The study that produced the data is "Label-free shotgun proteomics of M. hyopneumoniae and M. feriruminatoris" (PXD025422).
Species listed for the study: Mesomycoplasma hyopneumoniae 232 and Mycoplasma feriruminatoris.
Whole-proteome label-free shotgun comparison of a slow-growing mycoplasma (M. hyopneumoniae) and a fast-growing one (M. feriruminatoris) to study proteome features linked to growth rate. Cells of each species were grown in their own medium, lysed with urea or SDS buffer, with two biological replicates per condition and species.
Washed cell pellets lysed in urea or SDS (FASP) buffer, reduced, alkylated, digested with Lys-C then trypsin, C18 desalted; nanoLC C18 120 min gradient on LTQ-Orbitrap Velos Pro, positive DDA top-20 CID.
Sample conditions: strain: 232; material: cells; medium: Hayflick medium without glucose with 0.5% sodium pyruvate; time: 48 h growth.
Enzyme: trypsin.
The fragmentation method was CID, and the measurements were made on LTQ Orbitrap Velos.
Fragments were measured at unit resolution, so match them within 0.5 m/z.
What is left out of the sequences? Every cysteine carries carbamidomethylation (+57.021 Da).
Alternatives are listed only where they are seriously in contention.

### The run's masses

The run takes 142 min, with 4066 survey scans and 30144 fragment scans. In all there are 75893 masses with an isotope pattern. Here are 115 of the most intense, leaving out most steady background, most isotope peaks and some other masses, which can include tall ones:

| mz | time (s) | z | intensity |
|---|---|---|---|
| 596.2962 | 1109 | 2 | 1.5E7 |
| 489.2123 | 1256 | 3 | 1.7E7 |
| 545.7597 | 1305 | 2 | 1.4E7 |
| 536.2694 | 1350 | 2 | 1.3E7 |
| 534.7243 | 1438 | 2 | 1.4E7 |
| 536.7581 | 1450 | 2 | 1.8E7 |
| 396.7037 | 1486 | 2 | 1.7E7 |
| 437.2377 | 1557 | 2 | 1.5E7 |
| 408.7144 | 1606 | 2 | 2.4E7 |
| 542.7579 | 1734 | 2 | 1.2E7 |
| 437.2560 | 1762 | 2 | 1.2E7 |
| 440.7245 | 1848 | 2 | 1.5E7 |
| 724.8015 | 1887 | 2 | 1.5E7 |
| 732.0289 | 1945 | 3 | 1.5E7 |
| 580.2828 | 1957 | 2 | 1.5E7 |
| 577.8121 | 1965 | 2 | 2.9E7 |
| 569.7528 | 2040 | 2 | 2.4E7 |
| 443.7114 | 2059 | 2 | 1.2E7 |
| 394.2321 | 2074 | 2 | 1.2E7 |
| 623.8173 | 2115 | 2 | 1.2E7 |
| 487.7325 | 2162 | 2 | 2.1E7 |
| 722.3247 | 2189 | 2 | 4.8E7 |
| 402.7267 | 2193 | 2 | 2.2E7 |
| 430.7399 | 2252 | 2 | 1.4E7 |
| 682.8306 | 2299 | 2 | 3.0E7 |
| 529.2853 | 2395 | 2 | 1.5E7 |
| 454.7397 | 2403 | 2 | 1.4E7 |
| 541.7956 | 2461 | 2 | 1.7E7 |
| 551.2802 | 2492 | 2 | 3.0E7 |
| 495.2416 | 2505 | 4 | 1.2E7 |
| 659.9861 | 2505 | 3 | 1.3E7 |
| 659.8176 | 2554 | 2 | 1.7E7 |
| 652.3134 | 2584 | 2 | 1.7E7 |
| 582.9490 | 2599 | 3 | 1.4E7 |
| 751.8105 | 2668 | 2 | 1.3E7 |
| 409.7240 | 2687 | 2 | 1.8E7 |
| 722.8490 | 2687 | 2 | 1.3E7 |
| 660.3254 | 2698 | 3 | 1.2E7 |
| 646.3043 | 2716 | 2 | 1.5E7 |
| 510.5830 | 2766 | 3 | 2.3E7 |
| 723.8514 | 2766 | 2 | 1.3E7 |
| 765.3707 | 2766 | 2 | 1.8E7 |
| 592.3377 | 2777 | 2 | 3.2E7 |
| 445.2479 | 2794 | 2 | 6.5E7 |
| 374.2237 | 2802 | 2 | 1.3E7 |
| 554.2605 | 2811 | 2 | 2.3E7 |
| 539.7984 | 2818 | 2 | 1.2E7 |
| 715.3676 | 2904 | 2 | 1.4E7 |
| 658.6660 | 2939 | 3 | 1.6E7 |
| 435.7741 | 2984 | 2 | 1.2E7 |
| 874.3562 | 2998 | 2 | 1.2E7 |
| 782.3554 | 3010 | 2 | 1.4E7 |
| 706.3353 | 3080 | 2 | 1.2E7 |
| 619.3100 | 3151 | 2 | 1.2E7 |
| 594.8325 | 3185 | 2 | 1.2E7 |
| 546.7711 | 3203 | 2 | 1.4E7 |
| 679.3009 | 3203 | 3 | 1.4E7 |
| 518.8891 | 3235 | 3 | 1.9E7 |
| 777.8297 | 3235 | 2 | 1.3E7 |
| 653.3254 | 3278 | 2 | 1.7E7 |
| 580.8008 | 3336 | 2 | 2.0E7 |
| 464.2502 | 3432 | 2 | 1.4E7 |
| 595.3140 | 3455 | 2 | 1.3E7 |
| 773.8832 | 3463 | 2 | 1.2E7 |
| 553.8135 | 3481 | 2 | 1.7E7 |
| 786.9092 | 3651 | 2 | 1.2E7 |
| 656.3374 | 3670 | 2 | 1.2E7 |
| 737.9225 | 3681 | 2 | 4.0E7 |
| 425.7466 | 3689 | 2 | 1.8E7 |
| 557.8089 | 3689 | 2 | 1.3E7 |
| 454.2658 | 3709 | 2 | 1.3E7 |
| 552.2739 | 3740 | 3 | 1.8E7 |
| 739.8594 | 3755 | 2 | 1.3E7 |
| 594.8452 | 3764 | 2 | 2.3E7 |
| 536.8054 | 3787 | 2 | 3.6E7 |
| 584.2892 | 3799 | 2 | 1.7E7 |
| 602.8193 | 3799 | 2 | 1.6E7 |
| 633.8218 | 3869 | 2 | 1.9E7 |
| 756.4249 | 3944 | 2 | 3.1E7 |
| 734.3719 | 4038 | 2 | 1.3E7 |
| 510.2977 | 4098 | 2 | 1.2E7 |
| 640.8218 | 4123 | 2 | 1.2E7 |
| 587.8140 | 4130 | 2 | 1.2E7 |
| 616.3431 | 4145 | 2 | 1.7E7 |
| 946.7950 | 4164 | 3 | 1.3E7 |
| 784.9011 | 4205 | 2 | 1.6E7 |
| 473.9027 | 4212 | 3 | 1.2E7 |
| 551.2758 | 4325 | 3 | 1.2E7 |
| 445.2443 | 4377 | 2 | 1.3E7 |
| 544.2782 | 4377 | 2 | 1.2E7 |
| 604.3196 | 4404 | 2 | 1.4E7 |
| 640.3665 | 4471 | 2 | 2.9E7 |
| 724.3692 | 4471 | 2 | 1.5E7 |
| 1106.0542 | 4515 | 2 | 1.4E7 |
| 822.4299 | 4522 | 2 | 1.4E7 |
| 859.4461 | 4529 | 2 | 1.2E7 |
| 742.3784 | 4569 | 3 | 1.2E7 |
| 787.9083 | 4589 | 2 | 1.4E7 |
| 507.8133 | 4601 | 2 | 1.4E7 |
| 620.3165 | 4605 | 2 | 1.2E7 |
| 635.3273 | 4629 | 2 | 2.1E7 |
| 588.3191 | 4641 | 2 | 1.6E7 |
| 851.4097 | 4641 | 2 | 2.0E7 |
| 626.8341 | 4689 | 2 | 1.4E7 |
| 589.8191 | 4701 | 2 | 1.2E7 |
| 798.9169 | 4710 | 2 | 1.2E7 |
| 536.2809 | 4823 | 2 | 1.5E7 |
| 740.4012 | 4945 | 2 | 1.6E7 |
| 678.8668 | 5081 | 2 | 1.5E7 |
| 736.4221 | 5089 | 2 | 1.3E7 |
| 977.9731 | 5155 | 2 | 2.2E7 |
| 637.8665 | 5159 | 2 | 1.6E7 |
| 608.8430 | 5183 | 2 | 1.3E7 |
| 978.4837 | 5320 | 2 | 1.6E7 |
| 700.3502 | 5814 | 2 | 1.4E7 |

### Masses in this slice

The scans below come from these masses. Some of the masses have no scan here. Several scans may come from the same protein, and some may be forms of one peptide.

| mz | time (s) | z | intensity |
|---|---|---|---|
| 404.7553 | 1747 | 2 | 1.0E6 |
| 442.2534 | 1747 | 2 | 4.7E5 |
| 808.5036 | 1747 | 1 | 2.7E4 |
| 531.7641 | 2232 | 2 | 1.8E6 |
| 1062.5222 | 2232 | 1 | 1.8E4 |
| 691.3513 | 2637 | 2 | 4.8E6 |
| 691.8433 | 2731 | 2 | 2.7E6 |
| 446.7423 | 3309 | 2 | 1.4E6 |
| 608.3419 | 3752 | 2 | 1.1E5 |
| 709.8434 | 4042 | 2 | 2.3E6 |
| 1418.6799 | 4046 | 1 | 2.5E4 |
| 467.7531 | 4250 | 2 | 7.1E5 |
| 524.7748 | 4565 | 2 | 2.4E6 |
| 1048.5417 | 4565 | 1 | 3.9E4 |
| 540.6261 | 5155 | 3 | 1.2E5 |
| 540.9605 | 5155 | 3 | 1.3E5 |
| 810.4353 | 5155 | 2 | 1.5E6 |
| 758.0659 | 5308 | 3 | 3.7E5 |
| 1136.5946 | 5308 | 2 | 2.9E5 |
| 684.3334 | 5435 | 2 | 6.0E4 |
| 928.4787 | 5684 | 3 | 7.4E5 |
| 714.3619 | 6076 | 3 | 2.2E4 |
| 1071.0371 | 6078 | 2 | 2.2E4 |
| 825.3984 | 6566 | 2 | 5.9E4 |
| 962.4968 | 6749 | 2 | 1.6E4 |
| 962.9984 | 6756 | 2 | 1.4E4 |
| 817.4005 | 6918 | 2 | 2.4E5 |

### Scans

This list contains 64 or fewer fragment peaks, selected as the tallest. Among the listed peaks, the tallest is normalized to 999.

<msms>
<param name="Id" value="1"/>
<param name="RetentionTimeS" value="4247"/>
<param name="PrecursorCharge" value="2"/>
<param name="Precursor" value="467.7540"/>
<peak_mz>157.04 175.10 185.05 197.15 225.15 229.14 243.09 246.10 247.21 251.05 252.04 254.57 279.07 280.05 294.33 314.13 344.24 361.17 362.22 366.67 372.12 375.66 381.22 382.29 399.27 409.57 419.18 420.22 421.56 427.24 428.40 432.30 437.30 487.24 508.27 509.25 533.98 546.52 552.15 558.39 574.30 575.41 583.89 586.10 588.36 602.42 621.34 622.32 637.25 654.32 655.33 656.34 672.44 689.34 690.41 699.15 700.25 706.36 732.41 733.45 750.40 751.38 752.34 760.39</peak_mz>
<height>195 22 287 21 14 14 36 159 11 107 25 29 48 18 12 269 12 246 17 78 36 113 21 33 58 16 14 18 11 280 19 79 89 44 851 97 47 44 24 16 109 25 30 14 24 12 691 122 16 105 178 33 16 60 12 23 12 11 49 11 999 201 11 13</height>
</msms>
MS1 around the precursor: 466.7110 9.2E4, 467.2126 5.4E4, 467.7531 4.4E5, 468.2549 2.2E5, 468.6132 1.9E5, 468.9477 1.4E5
Possible peptides:
#1 ALELFDAR (prob. 99%)
Protein: Lppt protein (mhp384, Q600S0, Mesomycoplasma hyopneumoniae)
Fragment assignments:
175.10,y1
246.10,y2
361.17,y3
508.27,y4
254.57,y4^2+
621.34,y5
750.40,y6
375.66,y6^2+
432.30,y7^2+
185.05,b2
314.13,b3
427.24,b4
574.30,b5
689.34,b6
399.27,a4
157.04,a2 or y1-H2O
362.22,y3 isotope
428.40,b4 isotope
509.25,y4 isotope
575.41,b5 isotope
622.32,y5 isotope
690.41,b6 isotope
751.38,y6 isotope

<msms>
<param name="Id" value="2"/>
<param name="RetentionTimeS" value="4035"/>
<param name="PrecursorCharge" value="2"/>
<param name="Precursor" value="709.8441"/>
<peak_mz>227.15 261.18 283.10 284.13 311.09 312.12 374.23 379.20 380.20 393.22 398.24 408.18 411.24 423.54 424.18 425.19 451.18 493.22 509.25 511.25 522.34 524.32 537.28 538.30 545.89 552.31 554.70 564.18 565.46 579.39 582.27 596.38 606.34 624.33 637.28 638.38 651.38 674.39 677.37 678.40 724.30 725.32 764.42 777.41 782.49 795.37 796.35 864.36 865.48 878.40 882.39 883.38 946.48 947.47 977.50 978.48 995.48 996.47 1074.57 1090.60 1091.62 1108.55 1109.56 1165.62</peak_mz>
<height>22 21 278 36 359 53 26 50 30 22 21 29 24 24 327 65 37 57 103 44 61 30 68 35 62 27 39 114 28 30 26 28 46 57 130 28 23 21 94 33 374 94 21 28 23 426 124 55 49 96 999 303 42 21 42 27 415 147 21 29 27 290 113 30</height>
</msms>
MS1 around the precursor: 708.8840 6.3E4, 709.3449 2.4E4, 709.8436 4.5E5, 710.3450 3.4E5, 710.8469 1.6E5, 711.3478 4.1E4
Possible peptides:
#1 YFLLSASDNSSSK (prob. 99%)
Protein: Lppt protein (mhp384, Q600S0, Mesomycoplasma hyopneumoniae)
Fragment assignments:
408.18,y4
522.34,y5
637.28,y6
724.30,y7
795.37,y8
398.24,y8^2+
882.39,y9
995.48,y10
1108.55,y11
311.09,b2
424.18,b3
537.28,b4
624.33,b5
782.49,b7
777.41,y8-H2O
864.36,y9-H2O
977.50,y10-H2O
1090.60,y11-H2O
606.34,b5-H2O
677.37,b6-H2O
764.42,b7-H2O
283.10,a2
509.25,a4
596.38,a5
425.19,b3 isotope
638.38,y6 isotope
678.40,b6-H2O isotope
725.32,y7 isotope
796.35,y8 isotope
883.38,y9 isotope
996.47,y10 isotope
1109.56,y11 isotope

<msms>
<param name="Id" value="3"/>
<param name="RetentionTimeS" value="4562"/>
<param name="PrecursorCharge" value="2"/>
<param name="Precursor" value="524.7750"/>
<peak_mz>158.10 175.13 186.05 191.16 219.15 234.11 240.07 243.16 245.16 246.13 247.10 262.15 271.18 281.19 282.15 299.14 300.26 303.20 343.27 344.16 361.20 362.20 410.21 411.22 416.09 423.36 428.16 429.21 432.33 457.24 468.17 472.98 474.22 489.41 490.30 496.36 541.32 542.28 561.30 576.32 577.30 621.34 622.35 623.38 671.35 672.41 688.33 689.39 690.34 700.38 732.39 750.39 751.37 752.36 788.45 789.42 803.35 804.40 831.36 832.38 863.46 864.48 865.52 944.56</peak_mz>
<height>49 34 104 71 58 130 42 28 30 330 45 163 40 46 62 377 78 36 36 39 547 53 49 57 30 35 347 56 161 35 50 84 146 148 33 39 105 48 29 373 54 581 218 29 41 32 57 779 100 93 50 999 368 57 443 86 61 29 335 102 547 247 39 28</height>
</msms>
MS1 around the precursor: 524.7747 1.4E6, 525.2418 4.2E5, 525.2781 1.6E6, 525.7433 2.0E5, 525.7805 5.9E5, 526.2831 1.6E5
Against scan 1, the neutral mass is about 114.04 Da heavier. Recurring here: scan 1's y1, y2, y3, y5, y6 and y7^2+. Moved by the same mass: scan 1's b2 to 299.14 (b3 here), b3 to 428.16 (b4 here), b4 to 541.32 (b5 here), b5 to 688.33 (b6 here), b6 to 803.35 (b7 here).
Possible peptides:
#1 NALELFDAR (prob. 99%)
Protein: Lppt protein (mhp384, Q600S0, Mesomycoplasma hyopneumoniae)
Fragment assignments:
175.13,y1
246.13,y2
361.20,y3
621.34,y5
750.39,y6
863.46,y7
432.33,y7^2+
186.05,b2
299.14,b3
428.16,b4
541.32,b5
688.33,b6
803.35,b7
344.16,y3-NH3
732.39,y6-H2O
281.19,b3-H2O
282.15,b3-NH3
410.21,b4-H2O
411.22,b4-NH3
671.35,b6-NH3
271.18,a3
362.20,y3 isotope
429.21,b4 isotope
542.28,b5 isotope
622.35,y5 isotope
751.37,y6 isotope
804.40,b7 isotope
864.48,y7 isotope

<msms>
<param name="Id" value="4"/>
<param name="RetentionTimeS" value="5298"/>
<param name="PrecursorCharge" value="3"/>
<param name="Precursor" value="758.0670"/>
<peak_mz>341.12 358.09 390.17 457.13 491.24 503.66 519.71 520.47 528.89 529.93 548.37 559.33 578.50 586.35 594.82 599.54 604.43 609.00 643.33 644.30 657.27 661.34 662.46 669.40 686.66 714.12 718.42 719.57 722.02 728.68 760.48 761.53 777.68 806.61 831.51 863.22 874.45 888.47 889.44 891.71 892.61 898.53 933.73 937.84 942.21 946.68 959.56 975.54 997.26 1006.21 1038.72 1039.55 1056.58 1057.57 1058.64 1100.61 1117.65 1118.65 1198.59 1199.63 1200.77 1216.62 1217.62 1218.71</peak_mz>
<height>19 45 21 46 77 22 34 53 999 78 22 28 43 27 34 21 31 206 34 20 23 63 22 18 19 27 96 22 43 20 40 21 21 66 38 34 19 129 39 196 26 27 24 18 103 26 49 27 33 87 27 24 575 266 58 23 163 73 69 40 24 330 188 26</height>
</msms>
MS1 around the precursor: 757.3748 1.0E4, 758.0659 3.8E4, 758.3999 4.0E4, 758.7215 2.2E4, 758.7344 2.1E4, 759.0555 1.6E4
Possible peptides:
#1 LEGTFLVNDQVPAGLNLTQDK (prob. 99%)
Protein: Lppt protein (mhp384, Q600S0, Mesomycoplasma hyopneumoniae)
Fragment assignments:
390.17,y3
491.24,y4
604.43,y5
718.42,y6
831.51,y7
888.47,y8
959.56,y9
1056.58,y10
528.89,y10^2+
578.50,y11^2+
806.61,y15^2+
548.37,b5
661.34,b6
760.48,b7
874.45,b8
1117.65,b10
559.33,b10^2+
1216.62,b11
609.00,b11^2+
891.71,b17^2+
942.21,b18^2+
1006.21,b19^2+
586.35,y5-H2O
643.33,b6-H2O
1198.59,b11-H2O
662.46,b6 isotope
719.57,y6 isotope
761.53,b7 isotope
889.44,y8 isotope
1057.57,y10 isotope
1118.65,b10 isotope
1217.62,b11 isotope

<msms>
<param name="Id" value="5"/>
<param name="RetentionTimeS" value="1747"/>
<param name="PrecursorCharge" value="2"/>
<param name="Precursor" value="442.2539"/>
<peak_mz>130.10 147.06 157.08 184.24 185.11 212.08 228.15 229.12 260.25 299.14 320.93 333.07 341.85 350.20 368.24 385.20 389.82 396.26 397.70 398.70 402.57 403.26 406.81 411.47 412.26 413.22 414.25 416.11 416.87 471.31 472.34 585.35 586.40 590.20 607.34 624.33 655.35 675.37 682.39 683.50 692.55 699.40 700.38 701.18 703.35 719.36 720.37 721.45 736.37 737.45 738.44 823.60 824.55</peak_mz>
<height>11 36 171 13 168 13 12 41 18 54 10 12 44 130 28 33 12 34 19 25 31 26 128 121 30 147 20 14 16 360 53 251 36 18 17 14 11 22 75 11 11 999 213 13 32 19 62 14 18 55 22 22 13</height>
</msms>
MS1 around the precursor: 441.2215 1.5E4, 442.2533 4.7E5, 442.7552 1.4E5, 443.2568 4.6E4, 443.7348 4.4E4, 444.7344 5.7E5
Possible peptides:
#1 ALNNPNLK (prob. 99%)
Protein: Lppt protein (mhp384, Q600S0, Mesomycoplasma hyopneumoniae)
Fragment assignments:
147.06,y1
471.31,y4
585.35,y5
699.40,y6
350.20,y6^2+
406.81,y7^2+
185.11,b2
299.14,b3
413.22,b4
737.45,b7
682.39,y6-NH3
396.26,b4-NH3
720.37,b7-NH3
157.08,a2
385.20,a4
414.25,b4 isotope
472.34,y4 isotope
586.40,y5 isotope
683.50,y6-NH3 isotope
700.38,y6 isotope
721.45,b7-NH3 isotope
738.44,b7 isotope

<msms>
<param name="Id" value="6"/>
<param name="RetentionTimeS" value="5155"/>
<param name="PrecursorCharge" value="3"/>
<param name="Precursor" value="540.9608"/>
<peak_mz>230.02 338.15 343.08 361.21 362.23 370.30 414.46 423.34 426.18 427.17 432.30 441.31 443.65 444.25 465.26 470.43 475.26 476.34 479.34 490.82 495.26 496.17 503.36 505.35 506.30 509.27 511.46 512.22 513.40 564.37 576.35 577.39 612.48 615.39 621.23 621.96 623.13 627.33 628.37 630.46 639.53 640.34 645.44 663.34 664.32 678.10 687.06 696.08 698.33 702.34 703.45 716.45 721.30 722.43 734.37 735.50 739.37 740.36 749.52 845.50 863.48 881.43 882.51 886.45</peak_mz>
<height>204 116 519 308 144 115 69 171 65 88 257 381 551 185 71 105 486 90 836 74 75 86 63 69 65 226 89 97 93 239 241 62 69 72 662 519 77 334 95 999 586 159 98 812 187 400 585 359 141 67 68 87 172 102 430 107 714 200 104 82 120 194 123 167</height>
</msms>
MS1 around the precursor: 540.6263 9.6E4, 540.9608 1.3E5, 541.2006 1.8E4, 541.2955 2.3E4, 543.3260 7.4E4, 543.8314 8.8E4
Possible peptides:
#1 NDLPVTVFASTINTK with an M+1 precursor (prob. 99%)
Protein: Lppt protein (mhp384, Q600S0, Mesomycoplasma hyopneumoniae)
Fragment assignments:
475.26,y4
576.35,y5
663.34,y6
734.37,y7
881.43,y8
441.31,y8^2+
490.82,y9^2+
639.53,y12^2+
696.08,y13^2+
230.02,b2
343.08,b3
739.37,b7
370.30,b7^2+
886.45,b8
443.65,b8^2+
479.34,b9^2+
687.06,b13^2+
863.48,y8-H2O
361.21,b7-H2O^2+
470.43,b9-H2O^2+
564.37,b11-H2O^2+
476.34,y4 isotope
577.39,y5 isotope
664.32,y6 isotope
735.50,y7 isotope
740.36,b7 isotope
882.51,y8 isotope

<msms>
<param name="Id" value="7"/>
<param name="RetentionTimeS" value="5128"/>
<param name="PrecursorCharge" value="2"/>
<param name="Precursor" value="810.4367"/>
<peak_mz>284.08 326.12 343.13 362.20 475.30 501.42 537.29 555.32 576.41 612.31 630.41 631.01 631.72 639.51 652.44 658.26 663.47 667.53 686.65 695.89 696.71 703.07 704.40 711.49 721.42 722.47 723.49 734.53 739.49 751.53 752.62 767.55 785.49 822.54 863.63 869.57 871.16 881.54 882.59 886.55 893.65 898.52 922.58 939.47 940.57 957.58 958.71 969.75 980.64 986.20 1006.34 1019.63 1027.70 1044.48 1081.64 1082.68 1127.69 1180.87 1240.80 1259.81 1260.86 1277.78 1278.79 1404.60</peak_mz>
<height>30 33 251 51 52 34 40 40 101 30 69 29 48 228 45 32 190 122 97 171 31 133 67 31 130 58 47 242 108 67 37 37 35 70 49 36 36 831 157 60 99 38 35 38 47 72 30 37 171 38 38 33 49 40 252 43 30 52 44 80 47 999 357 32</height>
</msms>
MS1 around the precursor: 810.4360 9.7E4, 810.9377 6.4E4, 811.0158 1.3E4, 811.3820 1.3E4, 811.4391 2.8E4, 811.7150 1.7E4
Possible peptides:
#1 NDLPVTVFASTINTK (prob. 99%)
Protein: Lppt protein (mhp384, Q600S0, Mesomycoplasma hyopneumoniae)
Fragment assignments:
362.20,y3
475.30,y4
576.41,y5
663.47,y6
734.53,y7
881.54,y8
980.64,y9
1081.64,y10
1180.87,y11
1277.78,y12
639.51,y12^2+
695.89,y13^2+
343.13,b3
739.49,b7
886.55,b8
957.58,b9
1044.48,b10
863.63,y8-H2O
1259.81,y12-H2O
326.12,b3-NH3
721.42,b7-H2O
869.57,b8-NH3
939.47,b9-H2O
940.57,b9-NH3
1027.70,b10-NH3
1127.69,b11-H2O
1240.80,b12-H2O
612.31,a6
711.49,a7
882.59,y8 isotope
958.71,b9 isotope
1082.68,y10 isotope
1260.86,y12-H2O isotope
1278.79,y12 isotope

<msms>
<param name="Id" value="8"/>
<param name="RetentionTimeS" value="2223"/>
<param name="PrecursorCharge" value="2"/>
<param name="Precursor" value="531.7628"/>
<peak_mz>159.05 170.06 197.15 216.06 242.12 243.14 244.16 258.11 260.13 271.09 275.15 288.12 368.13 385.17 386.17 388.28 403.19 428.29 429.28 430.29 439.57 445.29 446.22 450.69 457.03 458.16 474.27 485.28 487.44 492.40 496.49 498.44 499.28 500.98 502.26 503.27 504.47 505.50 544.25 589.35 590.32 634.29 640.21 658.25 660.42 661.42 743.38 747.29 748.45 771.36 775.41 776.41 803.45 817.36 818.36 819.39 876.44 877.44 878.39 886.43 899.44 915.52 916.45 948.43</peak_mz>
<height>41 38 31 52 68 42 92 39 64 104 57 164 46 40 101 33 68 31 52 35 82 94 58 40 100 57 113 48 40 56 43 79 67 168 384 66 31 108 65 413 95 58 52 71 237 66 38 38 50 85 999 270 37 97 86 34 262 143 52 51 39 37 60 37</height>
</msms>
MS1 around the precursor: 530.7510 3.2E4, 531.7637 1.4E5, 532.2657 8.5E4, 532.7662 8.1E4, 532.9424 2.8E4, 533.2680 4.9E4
Possible peptides:
#1 WTDASGGLQK (prob. 99%)
Protein: Lppt protein (mhp384, Q600S0, Mesomycoplasma hyopneumoniae)
Fragment assignments:
275.15,y2
388.28,y3
445.29,y4
502.26,y5
589.35,y6
660.42,y7
775.41,y8
876.44,y9
288.12,b2
403.19,b3
474.27,b4
916.45,b9
258.11,y2-NH3
428.29,y4-NH3
485.28,y5-NH3
271.09,b2-NH3
385.17,b3-H2O
386.17,b3-NH3
899.44,b9-NH3
260.13,a2
503.27,y5 isotope
590.32,y6 isotope
661.42,y7 isotope
776.41,y8 isotope
877.44,y9 isotope

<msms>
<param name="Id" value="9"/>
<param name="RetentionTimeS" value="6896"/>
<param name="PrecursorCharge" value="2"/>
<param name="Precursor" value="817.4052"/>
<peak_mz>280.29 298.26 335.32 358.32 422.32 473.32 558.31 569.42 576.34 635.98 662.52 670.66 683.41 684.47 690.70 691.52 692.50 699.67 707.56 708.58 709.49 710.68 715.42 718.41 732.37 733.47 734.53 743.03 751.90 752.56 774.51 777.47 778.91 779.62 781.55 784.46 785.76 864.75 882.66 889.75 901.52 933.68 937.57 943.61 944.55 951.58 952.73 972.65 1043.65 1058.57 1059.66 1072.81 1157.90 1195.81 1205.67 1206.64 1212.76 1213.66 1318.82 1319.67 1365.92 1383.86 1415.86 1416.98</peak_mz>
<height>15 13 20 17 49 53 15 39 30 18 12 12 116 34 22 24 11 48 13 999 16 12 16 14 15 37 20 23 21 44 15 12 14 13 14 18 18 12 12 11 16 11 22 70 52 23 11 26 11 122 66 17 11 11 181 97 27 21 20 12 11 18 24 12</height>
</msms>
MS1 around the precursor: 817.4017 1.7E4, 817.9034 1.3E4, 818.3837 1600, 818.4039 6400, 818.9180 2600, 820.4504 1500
Possible peptides:
#1 MSPLFDFLNFSTSK (prob. 90%)
Protein: Lppt protein (mhp384, Q600S0, Mesomycoplasma hyopneumoniae)
Fragment assignments:
335.32,y3
422.32,y4
569.42,y5
683.41,y6
943.61,y8
1058.57,y9
1205.67,y10
1415.86,y12
708.58,y12^2+
751.90,y13^2+
576.34,b5
691.52,b6
951.58,b8
1212.76,b10
743.03,y13-H2O^2+
684.47,y6 isotope
692.50,b6 isotope
944.55,y8 isotope
952.73,b8 isotope
1059.66,y9 isotope
1206.64,y10 isotope
1213.66,b10 isotope
1416.98,y12 isotope

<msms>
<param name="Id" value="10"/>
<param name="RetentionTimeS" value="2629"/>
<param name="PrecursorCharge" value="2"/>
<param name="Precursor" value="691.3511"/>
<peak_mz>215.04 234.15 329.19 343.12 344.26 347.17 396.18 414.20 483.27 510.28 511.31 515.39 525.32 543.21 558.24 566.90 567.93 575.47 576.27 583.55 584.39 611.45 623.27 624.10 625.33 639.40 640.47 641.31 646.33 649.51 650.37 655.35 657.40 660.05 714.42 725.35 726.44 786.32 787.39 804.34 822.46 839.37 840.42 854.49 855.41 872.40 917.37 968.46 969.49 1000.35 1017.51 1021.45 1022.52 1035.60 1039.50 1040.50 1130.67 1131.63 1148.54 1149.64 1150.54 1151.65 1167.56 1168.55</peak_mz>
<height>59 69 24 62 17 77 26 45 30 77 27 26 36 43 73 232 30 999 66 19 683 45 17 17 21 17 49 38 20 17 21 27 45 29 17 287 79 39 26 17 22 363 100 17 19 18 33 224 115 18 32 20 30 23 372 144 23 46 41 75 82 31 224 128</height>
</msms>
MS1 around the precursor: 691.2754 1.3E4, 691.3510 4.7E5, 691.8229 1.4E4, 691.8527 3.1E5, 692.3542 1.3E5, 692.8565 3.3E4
Possible peptides:
#1 TIQAENGGTYLSK (prob. 99%)
Protein: Lppt protein (mhp384, Q600S0, Mesomycoplasma hyopneumoniae)
Fragment assignments:
234.15,y2
347.17,y3
510.28,y4
611.45,y5
725.35,y7
839.37,y8
968.46,y9
1039.50,y10
1167.56,y11
584.39,y11^2+
215.04,b2
343.12,b3
414.20,b4
543.21,b5
657.40,b6
714.42,b7
872.40,b9
1035.60,b10
1148.54,b11
329.19,y3-H2O
650.37,y6-H2O
822.46,y8-NH3
1021.45,y10-H2O
1022.52,y10-NH3
1149.64,y11-H2O
1150.54,y11-NH3
575.47,y11-H2O^2+
396.18,b4-H2O
525.32,b5-H2O
855.41,b9-NH3
1017.51,b10-H2O
1130.67,b11-H2O
1131.63,b11-NH3
515.39,a5
511.31,y4 isotope
726.44,y7 isotope
840.42,y8 isotope
969.49,y9 isotope
1040.50,y10 isotope
1151.65,y11-NH3 isotope
1168.55,y11 isotope

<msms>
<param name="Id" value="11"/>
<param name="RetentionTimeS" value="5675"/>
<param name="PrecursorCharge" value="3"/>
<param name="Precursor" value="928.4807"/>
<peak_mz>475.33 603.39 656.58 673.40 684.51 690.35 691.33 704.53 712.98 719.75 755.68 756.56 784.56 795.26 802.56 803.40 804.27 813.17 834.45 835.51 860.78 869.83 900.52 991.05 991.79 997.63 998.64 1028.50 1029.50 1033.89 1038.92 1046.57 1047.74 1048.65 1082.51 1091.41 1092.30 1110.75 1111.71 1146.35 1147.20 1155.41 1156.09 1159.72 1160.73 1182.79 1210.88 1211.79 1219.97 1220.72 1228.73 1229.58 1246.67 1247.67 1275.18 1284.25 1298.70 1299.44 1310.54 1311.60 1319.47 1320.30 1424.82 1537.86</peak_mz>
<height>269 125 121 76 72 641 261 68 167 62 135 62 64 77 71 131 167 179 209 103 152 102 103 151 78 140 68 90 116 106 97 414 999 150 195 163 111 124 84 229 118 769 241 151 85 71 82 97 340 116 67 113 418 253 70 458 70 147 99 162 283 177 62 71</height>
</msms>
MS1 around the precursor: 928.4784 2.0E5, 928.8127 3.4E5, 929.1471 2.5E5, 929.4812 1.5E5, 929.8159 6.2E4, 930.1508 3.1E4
Possible peptides:
#1 VHLDQAGIYLAEGGISLENLSQEQAK (prob. 99%)
Protein: Lppt protein (mhp384, Q600S0, Mesomycoplasma hyopneumoniae)
Fragment assignments:
475.33,y4
603.39,y5
690.35,y6
803.40,y7
1046.57,y9
1159.72,y10
1246.67,y11
834.45,b8
997.63,b9
1110.75,b10
684.51,b13^2+
1424.82,b14
712.98,b14^2+
1537.86,b15
813.17,b16^2+
869.83,b17^2+
991.05,b19^2+
1047.74,b20^2+
1091.41,b21^2+
1155.41,b22^2+
1219.97,b23^2+
1319.47,b25^2+
673.40,y6-NH3
900.52,y8-NH3
1028.50,y9-H2O
1029.50,y9-NH3
1228.73,y11-H2O
1146.35,b22-H2O^2+
1210.88,b23-H2O^2+
691.33,y6 isotope
835.51,b8 isotope
998.64,b9 isotope
1111.71,b10 isotope
1160.73,y10 isotope
1247.67,y11 isotope

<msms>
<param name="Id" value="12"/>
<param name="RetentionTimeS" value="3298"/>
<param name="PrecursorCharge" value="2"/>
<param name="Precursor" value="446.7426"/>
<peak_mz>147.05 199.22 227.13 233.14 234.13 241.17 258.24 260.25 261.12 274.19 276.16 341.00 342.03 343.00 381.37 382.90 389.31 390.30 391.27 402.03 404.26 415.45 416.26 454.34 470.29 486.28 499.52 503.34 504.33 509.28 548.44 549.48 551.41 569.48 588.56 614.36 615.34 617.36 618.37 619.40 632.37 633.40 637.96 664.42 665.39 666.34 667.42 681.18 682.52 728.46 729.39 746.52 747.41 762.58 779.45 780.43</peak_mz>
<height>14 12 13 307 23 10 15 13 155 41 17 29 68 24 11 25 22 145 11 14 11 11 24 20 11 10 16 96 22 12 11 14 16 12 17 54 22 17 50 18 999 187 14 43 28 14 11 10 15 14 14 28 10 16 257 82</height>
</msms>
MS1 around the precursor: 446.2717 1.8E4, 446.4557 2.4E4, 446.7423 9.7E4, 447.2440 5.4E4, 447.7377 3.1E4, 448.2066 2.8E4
Possible peptides:
#1 LFENLEK (prob. 99%)
Protein: Lppt protein (mhp384, Q600S0, Mesomycoplasma hyopneumoniae)
Fragment assignments:
389.31,y3
503.34,y4
632.37,y5
779.45,y6
261.12,b2
390.30,b3
504.33,b4
746.52,b6
614.36,y5-H2O
233.14,a2
391.27,b3 isotope
633.40,y5 isotope
747.41,b6 isotope
780.43,y6 isotope

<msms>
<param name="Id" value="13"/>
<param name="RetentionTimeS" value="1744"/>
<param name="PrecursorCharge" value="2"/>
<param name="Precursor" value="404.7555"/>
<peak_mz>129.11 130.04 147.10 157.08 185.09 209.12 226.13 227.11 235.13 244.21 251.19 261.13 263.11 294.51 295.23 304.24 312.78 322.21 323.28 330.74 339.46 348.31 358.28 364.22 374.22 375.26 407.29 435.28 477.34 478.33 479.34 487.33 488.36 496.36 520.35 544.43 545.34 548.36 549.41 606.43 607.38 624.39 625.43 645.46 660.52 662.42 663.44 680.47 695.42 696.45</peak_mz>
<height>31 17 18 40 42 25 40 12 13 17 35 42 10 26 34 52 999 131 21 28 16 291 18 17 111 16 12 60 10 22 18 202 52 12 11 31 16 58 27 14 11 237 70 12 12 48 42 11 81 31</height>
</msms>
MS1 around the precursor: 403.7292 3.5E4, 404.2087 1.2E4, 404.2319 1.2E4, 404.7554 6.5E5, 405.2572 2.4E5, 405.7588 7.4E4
Possible peptides:
#1 IAHLLNK (prob. 99%)
Protein: Lppt protein (mhp384, Q600S0, Mesomycoplasma hyopneumoniae)
Fragment assignments:
261.13,y2
374.22,y3
487.33,y4
624.39,y5
312.78,y5^2+
695.42,y6
348.31,y6^2+
185.09,b2
322.21,b3
435.28,b4
548.36,b5
662.42,b6
129.11,y1-H2O
304.24,b3-H2O
157.08,a2
375.26,y3 isotope
488.36,y4 isotope
549.41,b5 isotope
625.43,y5 isotope
696.45,y6 isotope

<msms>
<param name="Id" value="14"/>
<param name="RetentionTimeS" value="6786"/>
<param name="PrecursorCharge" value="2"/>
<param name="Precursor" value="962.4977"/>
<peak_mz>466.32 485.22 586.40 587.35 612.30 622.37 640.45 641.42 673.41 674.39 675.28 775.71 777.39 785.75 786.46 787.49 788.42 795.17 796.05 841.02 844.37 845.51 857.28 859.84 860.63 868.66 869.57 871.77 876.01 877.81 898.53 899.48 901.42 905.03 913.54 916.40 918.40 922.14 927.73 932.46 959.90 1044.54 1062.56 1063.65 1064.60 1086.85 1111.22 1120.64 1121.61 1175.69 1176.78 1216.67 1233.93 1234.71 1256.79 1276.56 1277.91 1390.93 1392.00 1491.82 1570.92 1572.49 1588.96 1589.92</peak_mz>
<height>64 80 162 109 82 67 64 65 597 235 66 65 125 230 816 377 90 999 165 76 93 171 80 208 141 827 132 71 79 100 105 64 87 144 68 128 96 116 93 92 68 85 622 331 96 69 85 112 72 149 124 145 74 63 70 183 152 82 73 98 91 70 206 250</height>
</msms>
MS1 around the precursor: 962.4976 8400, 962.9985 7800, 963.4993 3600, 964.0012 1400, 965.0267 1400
Possible peptides:
#1 TSFPTNTLLYLSTFYR (prob. 99%)
Protein: Lppt protein (mhp384, Q600S0, Mesomycoplasma hyopneumoniae)
Fragment assignments:
485.22,y3
586.40,y4
673.41,y5
786.46,y6
1062.56,y8
1175.69,y9
1390.93,y11
1491.82,y12
1588.96,y13
795.17,y13^2+
868.66,y14^2+
932.46,y7-NH3
1044.54,y8-H2O
1570.92,y13-H2O
844.37,b8-H2O
845.51,b8-NH3
1120.64,b10-H2O
674.39,y5 isotope
787.49,y6 isotope
1063.65,y8 isotope
1176.78,y9 isotope
1392.00,y11 isotope
1589.92,y13 isotope

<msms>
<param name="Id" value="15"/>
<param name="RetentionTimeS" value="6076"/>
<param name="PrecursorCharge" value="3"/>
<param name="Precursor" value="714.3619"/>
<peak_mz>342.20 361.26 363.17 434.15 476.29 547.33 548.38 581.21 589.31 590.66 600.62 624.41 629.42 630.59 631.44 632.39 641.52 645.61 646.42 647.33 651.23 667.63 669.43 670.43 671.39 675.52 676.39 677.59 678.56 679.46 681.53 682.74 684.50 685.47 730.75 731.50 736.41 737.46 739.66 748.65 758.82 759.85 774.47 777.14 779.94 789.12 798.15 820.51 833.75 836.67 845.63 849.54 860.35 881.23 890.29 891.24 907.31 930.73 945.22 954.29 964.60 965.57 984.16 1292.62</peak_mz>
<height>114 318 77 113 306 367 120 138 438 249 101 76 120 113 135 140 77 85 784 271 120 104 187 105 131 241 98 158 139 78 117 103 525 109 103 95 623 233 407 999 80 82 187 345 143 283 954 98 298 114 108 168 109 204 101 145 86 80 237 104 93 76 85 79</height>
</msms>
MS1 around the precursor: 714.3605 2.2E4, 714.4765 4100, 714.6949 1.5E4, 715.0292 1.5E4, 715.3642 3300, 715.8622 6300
Possible peptides:
#1 AYQALVQSTNTDLFLDWR (prob. 99%)
Protein: Lppt protein (mhp384, Q600S0, Mesomycoplasma hyopneumoniae)
Fragment assignments:
361.26,y2
476.29,y3
736.41,y5
849.54,y6
964.60,y7
590.66,y9^2+
684.50,y11^2+
748.65,y12^2+
798.15,y13^2+
890.29,y15^2+
954.29,y16^2+
363.17,b3
434.15,b4
547.33,b5
646.42,b6
774.47,b7
1292.62,b12
777.14,b14^2+
833.75,b15^2+
891.24,b16^2+
984.16,b17^2+
675.52,y11-H2O^2+
789.12,y13-H2O^2+
845.63,y14-H2O^2+
945.22,y16-H2O^2+
629.42,b6-NH3
589.31,y4 or b11^2+
548.38,b5 isotope
647.33,b6 isotope
737.46,y5 isotope

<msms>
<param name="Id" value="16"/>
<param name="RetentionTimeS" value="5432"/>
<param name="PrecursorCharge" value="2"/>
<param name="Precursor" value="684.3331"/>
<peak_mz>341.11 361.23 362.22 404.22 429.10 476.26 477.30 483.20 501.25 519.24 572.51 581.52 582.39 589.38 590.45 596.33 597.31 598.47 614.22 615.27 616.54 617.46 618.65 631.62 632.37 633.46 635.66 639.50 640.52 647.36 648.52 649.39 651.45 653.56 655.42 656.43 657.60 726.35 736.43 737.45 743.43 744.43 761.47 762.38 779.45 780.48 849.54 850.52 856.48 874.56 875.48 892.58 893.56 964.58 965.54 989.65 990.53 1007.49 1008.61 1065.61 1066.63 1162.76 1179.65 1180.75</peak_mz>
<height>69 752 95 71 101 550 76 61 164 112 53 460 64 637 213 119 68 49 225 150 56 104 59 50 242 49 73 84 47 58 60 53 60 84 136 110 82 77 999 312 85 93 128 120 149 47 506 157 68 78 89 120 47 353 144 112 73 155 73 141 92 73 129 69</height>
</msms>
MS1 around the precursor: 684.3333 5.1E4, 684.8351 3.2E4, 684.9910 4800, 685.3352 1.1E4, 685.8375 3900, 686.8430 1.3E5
Against scan 15, this peptide measures about 773.41 Da lighter. Recurring here: scan 15's y2, y3, y5, y6 and y7. Moved by the same mass: that scan's b12 to 519.24 (b5 here).
Possible peptides:
#1 STNTDLFLDWR (prob. 99%)
Protein: Lppt protein (mhp384, Q600S0, Mesomycoplasma hyopneumoniae)
Fragment assignments:
361.23,y2
476.26,y3
589.38,y4
736.43,y5
849.54,y6
964.58,y7
1065.61,y8
1179.65,y9
404.22,b4
519.24,b5
632.37,b6
779.45,b7
892.58,b8
1007.49,b9
581.52,y9-H2O^2+
501.25,b5-H2O
761.47,b7-H2O
874.56,b8-H2O
875.48,b8-NH3
362.22,y2 isotope
477.30,y3 isotope
590.45,y4 isotope
633.46,b6 isotope
737.45,y5 isotope
780.48,b7 isotope
850.52,y6 isotope
893.56,b8 isotope
965.54,y7 isotope
1008.61,b9 isotope
1066.63,y8 isotope
1180.75,y9 isotope

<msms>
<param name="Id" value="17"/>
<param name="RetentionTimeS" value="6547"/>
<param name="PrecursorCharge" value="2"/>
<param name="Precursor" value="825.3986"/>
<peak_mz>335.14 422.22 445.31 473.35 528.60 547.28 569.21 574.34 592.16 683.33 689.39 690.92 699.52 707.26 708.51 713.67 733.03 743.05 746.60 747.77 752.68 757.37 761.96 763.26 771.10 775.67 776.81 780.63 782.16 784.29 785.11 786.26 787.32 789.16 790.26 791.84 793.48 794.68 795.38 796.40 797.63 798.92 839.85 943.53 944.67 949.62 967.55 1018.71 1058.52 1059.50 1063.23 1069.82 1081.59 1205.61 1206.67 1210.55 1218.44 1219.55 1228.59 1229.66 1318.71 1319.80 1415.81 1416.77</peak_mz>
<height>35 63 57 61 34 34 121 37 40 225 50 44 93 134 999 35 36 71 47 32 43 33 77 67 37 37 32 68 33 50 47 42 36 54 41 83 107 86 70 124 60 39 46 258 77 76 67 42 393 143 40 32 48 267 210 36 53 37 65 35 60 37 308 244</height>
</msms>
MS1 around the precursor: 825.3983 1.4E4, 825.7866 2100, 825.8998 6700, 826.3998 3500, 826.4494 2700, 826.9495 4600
Compared with scan 9, this peptide measures about 15.99 Da heavier. Shared peaks include scan 9's y4, y5, y6, y8, y9, y10, y12 and y12^2+. Shifted by that mass: that scan's b5 to 592.16, b6 to 707.26, b8 to 967.55, b10 to 1228.59.
Possible peptides:
#1 M[+15.9949]SPLFDFLNFSTSK (prob. 99%)
Protein: Lppt protein (mhp384, Q600S0, Mesomycoplasma hyopneumoniae)
Fragment assignments:
335.14,y3
422.22,y4
569.21,y5
683.33,y6
796.40,y7
943.53,y8
1058.52,y9
1205.61,y10
1318.71,y11
1415.81,y12
708.51,y12^2+
445.31,b4
592.16,b5
707.26,b6
967.55,b8
1081.59,b9
1228.59,b10
699.52,y12-H2O^2+
574.34,b5-H2O
689.39,b6-H2O
1210.55,b10-H2O
944.67,y8 isotope
1059.50,y9 isotope
1206.67,y10 isotope
1229.66,b10 isotope
1319.80,y11 isotope
1416.77,y12 isotope

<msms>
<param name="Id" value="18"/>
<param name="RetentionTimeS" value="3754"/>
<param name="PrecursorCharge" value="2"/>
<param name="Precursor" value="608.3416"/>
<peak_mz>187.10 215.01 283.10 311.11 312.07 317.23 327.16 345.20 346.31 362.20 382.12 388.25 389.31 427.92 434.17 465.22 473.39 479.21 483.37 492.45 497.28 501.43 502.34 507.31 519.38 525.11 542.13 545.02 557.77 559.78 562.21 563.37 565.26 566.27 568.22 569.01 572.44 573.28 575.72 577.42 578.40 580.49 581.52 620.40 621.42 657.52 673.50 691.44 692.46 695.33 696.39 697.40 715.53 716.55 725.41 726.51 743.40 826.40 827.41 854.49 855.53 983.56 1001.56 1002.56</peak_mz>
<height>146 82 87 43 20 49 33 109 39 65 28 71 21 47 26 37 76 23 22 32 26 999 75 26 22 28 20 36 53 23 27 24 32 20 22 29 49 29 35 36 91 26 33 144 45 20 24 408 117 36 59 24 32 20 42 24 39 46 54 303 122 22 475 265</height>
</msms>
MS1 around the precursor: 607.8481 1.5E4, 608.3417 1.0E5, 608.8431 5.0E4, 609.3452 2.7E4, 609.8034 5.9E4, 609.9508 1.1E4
Possible peptides:
#1 TIFYAFKPTK (prob. 99%)
Protein: Lppt protein (mhp384, Q600S0, Mesomycoplasma hyopneumoniae)
Fragment assignments:
345.20,y3
473.39,y4
620.40,y5
691.44,y6
854.49,y7
1001.56,y8
501.43,y8^2+
215.01,b2
362.20,b3
743.40,b6
673.50,y6-H2O
983.56,y8-H2O
507.31,b4-H2O
578.40,b5-H2O
725.41,b6-H2O
187.10,a2
497.28,a4
621.42,y5 isotope
692.46,y6 isotope
726.51,b6-H2O isotope
855.53,y7 isotope
1002.56,y8 isotope

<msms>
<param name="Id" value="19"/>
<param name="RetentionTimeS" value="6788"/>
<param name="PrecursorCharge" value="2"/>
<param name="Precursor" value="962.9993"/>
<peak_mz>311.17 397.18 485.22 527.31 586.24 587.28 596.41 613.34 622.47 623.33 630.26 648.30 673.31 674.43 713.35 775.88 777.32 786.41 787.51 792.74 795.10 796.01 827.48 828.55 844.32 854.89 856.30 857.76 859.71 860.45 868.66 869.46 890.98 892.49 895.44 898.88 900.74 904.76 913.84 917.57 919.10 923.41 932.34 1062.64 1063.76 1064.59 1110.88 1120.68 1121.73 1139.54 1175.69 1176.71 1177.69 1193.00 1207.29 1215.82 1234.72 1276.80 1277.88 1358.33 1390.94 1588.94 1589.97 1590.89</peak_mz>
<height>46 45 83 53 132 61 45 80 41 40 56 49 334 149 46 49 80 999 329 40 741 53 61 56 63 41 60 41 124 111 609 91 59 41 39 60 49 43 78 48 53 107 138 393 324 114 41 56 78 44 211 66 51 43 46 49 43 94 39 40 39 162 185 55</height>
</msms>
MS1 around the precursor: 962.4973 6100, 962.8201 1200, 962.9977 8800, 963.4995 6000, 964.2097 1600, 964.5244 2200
Possible peptides:
#1 TSFPTNTLLYLSTFYR with an M+1 precursor (prob. 99%)
Protein: Lppt protein (mhp384, Q600S0, Mesomycoplasma hyopneumoniae)
Fragment assignments:
485.22,y3
586.24,y4
673.31,y5
786.41,y6
1062.64,y8
1175.69,y9
1276.80,y10
1390.94,y11
1588.94,y13
795.10,y13^2+
868.66,y14^2+
648.30,b6
932.34,y7-NH3
859.71,y14-H2O^2+
630.26,b6-H2O
844.32,b8-H2O
1120.68,b10-H2O
1234.72,b11-NH3
587.28,y4 isotope
674.43,y5 isotope
787.51,y6 isotope
1063.76,y8 isotope
1176.71,y9 isotope
1277.88,y10 isotope
1589.97,y13 isotope

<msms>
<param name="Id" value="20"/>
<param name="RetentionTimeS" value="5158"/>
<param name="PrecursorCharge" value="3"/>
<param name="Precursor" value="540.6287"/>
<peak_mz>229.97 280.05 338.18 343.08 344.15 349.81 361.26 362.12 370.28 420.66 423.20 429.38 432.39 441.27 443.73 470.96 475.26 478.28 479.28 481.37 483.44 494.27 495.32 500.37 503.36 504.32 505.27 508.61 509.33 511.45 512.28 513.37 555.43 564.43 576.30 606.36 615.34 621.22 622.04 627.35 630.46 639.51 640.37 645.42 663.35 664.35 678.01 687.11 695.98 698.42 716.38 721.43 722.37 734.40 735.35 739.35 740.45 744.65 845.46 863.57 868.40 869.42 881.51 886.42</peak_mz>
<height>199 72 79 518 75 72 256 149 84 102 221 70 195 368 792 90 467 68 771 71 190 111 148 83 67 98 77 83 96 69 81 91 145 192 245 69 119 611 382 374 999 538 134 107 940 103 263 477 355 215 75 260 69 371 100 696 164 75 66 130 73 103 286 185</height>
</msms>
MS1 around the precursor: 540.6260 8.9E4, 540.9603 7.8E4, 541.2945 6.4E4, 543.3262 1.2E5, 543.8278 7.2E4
Same neutral mass as scan 7, in a different charge state and at about the same time. Recurring here: that scan's b8, y4, y5, y6, y7, y8, y12^2+ and y13^2+.
Possible peptides:
#1 NDLPVTVFASTINTK (prob. 99%)
Protein: Lppt protein (mhp384, Q600S0, Mesomycoplasma hyopneumoniae)
Fragment assignments:
475.26,y4
576.30,y5
663.35,y6
734.40,y7
881.51,y8
441.27,y8^2+
639.51,y12^2+
695.98,y13^2+
229.97,b2
343.08,b3
739.35,b7
370.28,b7^2+
886.42,b8
443.73,b8^2+
479.28,b9^2+
687.11,b13^2+
716.38,y7-H2O
432.39,y8-H2O^2+
423.20,b4-NH3
361.26,b7-H2O^2+
868.40,b8-H2O
564.43,b11-H2O^2+
678.01,b13-H2O^2+
664.35,y6 isotope
735.35,y7 isotope
740.45,b7 isotope

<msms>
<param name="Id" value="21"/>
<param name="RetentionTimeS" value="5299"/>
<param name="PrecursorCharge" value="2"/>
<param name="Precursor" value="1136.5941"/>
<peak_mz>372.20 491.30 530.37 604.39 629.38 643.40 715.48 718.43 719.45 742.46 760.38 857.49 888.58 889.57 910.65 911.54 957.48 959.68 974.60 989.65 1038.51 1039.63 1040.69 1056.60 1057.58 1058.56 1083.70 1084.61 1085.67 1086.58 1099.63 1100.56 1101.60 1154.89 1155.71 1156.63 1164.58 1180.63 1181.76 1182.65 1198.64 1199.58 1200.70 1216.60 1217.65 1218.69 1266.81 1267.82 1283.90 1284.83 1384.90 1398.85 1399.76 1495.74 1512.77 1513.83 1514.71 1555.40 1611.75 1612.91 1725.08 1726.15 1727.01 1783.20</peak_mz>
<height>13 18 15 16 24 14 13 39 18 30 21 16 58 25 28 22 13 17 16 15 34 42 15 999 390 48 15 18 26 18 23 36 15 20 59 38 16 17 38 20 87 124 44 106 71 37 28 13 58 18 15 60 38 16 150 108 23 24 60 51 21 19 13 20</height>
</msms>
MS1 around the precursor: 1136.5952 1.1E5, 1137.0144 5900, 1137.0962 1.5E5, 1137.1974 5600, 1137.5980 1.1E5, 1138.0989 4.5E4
Same neutral mass as scan 4, in a different charge state and at about the same time. Recurring here: scan 4's b7, b11, y4, y5, y6, y8 and y10.
Possible peptides:
#1 LEGTFLVNDQVPAGLNLTQDK (prob. 99%)
Protein: Lppt protein (mhp384, Q600S0, Mesomycoplasma hyopneumoniae)
Fragment assignments:
491.30,y4
604.39,y5
718.43,y6
888.58,y8
1056.60,y10
1155.71,y11
1283.90,y12
1398.85,y13
1512.77,y14
1611.75,y15
1725.08,y16
760.38,b7
1216.60,b11
1038.51,y10-H2O
1039.63,y10-NH3
1266.81,y12-NH3
742.46,b7-H2O
1099.63,b10-H2O
1100.56,b10-NH3
1198.64,b11-H2O
1199.58,b11-NH3
719.45,y6 isotope
889.57,y8 isotope
1040.69,y10-NH3 isotope
1057.58,y10 isotope
1101.60,b10-NH3 isotope
1156.63,y11 isotope
1200.70,b11-NH3 isotope
1217.65,b11 isotope
1267.82,y12-NH3 isotope
1284.83,y12 isotope
1399.76,y13 isotope
1513.83,y14 isotope
1612.91,y15 isotope
1726.15,y16 isotope

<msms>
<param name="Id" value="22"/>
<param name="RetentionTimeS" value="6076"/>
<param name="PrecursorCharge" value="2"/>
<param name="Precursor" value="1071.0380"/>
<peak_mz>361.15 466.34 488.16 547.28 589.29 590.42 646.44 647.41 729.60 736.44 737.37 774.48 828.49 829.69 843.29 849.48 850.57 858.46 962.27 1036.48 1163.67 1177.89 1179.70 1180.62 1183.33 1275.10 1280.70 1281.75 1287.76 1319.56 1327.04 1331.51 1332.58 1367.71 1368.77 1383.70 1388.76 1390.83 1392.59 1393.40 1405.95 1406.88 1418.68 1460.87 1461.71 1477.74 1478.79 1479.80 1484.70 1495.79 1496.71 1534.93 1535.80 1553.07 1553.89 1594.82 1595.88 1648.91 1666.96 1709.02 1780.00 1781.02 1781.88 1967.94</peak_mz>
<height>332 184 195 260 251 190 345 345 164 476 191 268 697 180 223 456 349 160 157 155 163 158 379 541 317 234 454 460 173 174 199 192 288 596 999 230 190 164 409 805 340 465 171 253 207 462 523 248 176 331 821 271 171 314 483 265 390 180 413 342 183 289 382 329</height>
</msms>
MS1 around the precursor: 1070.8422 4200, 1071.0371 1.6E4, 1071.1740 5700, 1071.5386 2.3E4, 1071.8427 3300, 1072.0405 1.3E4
The same neutral mass as scan 15, in a different charge state and at about the same time. The peaks in common include scan 15's b5, b6, b7, y2, y5 and y6.
Possible peptides:
#1 AYQALVQSTNTDLFLDWR (prob. 99%)
Protein: Lppt protein (mhp384, Q600S0, Mesomycoplasma hyopneumoniae)
Fragment assignments:
361.15,y2
589.29,y4
736.44,y5
849.48,y6
1179.70,y9
1280.70,y10
1367.71,y11
1495.79,y12
1594.82,y13
547.28,b5
646.44,b6
774.48,b7
1781.02,b16
1478.79,y12-NH3
1388.76,b13-NH3
1534.93,b14-H2O
1648.91,b15-NH3
737.37,y5 isotope
1281.75,y10 isotope
1479.80,y12-NH3 isotope
1781.88,b16 isotope

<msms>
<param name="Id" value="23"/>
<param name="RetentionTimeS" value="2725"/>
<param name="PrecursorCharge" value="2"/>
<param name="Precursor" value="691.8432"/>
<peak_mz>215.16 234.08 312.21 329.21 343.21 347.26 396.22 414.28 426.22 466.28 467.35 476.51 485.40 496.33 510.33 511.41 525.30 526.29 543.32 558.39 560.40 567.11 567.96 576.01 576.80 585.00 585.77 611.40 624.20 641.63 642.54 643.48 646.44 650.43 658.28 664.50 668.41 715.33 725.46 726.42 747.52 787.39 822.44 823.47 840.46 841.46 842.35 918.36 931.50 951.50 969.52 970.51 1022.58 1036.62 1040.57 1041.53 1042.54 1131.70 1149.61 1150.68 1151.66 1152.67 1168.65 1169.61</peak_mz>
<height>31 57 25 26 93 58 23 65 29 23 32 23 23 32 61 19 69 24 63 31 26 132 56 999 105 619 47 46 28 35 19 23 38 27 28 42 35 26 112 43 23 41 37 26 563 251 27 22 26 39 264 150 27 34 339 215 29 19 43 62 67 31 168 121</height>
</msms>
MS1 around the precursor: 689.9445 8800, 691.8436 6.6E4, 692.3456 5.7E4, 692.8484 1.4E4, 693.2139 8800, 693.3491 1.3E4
Relative to scan 10, this peptide measures about 0.98 Da heavier. Recurring here: scan 10's b3, b4, b5, y2, y3, y4, y5 and y7.
Possible peptides:
#1 TIQAEN[+0.9840]GGTYLSK (prob. 99%)
Protein: Lppt protein (mhp384, Q600S0, Mesomycoplasma hyopneumoniae)
Fragment assignments:
234.08,y2
347.26,y3
510.33,y4
611.40,y5
668.41,y6
725.46,y7
840.46,y8
969.52,y9
485.40,y9^2+
1040.57,y10
1168.65,y11
585.00,y11^2+
215.16,b2
343.21,b3
414.28,b4
543.32,b5
658.28,b6
715.33,b7
1036.62,b10
1149.61,b11
329.21,y3-H2O
650.43,y6-H2O
822.44,y8-H2O
951.50,y9-H2O
1022.58,y10-H2O
1150.68,y11-H2O
1151.66,y11-NH3
576.01,y11-H2O^2+
396.22,b4-H2O
525.30,b5-H2O
1131.70,b11-H2O
511.41,y4 isotope
726.42,y7 isotope
841.46,y8 isotope
970.51,y9 isotope
1041.53,y10 isotope
1152.67,y11-NH3 isotope
1169.61,y11 isotope

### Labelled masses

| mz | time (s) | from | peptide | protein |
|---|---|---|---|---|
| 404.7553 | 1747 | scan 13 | IAHLLNK | mhp384 |
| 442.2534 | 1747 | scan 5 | ALNNPNLK | mhp384 |
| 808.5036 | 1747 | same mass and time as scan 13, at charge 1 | IAHLLNK | mhp384 |
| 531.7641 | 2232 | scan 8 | WTDASGGLQK | mhp384 |
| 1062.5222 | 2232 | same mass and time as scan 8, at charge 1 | WTDASGGLQK | mhp384 |
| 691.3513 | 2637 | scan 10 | TIQAENGGTYLSK | mhp384 |
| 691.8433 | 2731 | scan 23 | TIQAEN[+0.9840]GGTYLSK | mhp384 |
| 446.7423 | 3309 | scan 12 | LFENLEK | mhp384 |
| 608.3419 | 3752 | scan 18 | TIFYAFKPTK | mhp384 |
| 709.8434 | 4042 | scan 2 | YFLLSASDNSSSK | mhp384 |
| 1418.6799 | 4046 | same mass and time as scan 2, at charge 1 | YFLLSASDNSSSK | mhp384 |
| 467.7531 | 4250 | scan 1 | ALELFDAR | mhp384 |
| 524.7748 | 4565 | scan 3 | NALELFDAR | mhp384 |
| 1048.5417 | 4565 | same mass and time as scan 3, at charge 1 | NALELFDAR | mhp384 |
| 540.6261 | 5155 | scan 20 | NDLPVTVFASTINTK | mhp384 |
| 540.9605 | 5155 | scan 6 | NDLPVTVFASTINTK with an M+1 precursor | mhp384 |
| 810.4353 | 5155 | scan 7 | NDLPVTVFASTINTK | mhp384 |
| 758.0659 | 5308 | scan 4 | LEGTFLVNDQVPAGLNLTQDK | mhp384 |
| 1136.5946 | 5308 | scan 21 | LEGTFLVNDQVPAGLNLTQDK | mhp384 |
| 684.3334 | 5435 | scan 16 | STNTDLFLDWR | mhp384 |
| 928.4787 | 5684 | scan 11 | VHLDQAGIYLAEGGISLENLSQEQAK | mhp384 |
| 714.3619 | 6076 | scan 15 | AYQALVQSTNTDLFLDWR | mhp384 |
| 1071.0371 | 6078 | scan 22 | AYQALVQSTNTDLFLDWR | mhp384 |
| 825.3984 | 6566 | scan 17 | M[+15.9949]SPLFDFLNFSTSK | mhp384 |
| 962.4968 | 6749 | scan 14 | TSFPTNTLLYLSTFYR | mhp384 |
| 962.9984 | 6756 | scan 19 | TSFPTNTLLYLSTFYR with an M+1 precursor | mhp384 |
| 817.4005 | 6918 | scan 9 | MSPLFDFLNFSTSK | mhp384 |

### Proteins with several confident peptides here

- Scans 1, 2, 3, 4, 5, 6, 7, 8, 9, 10, 11, 12, 13, 14, 15, 16, 17, 18, 19, 20, 21, 22 and 23: 16 peptides of Lppt protein (mhp384, Q600S0, Mesomycoplasma hyopneumoniae). These scans cover residues 396-416, 439-447, 461-482, 493-506, 571-606, 638-655, 676-683, 698-723, 732-741, 750-762 and 796-805 of its 957 residues.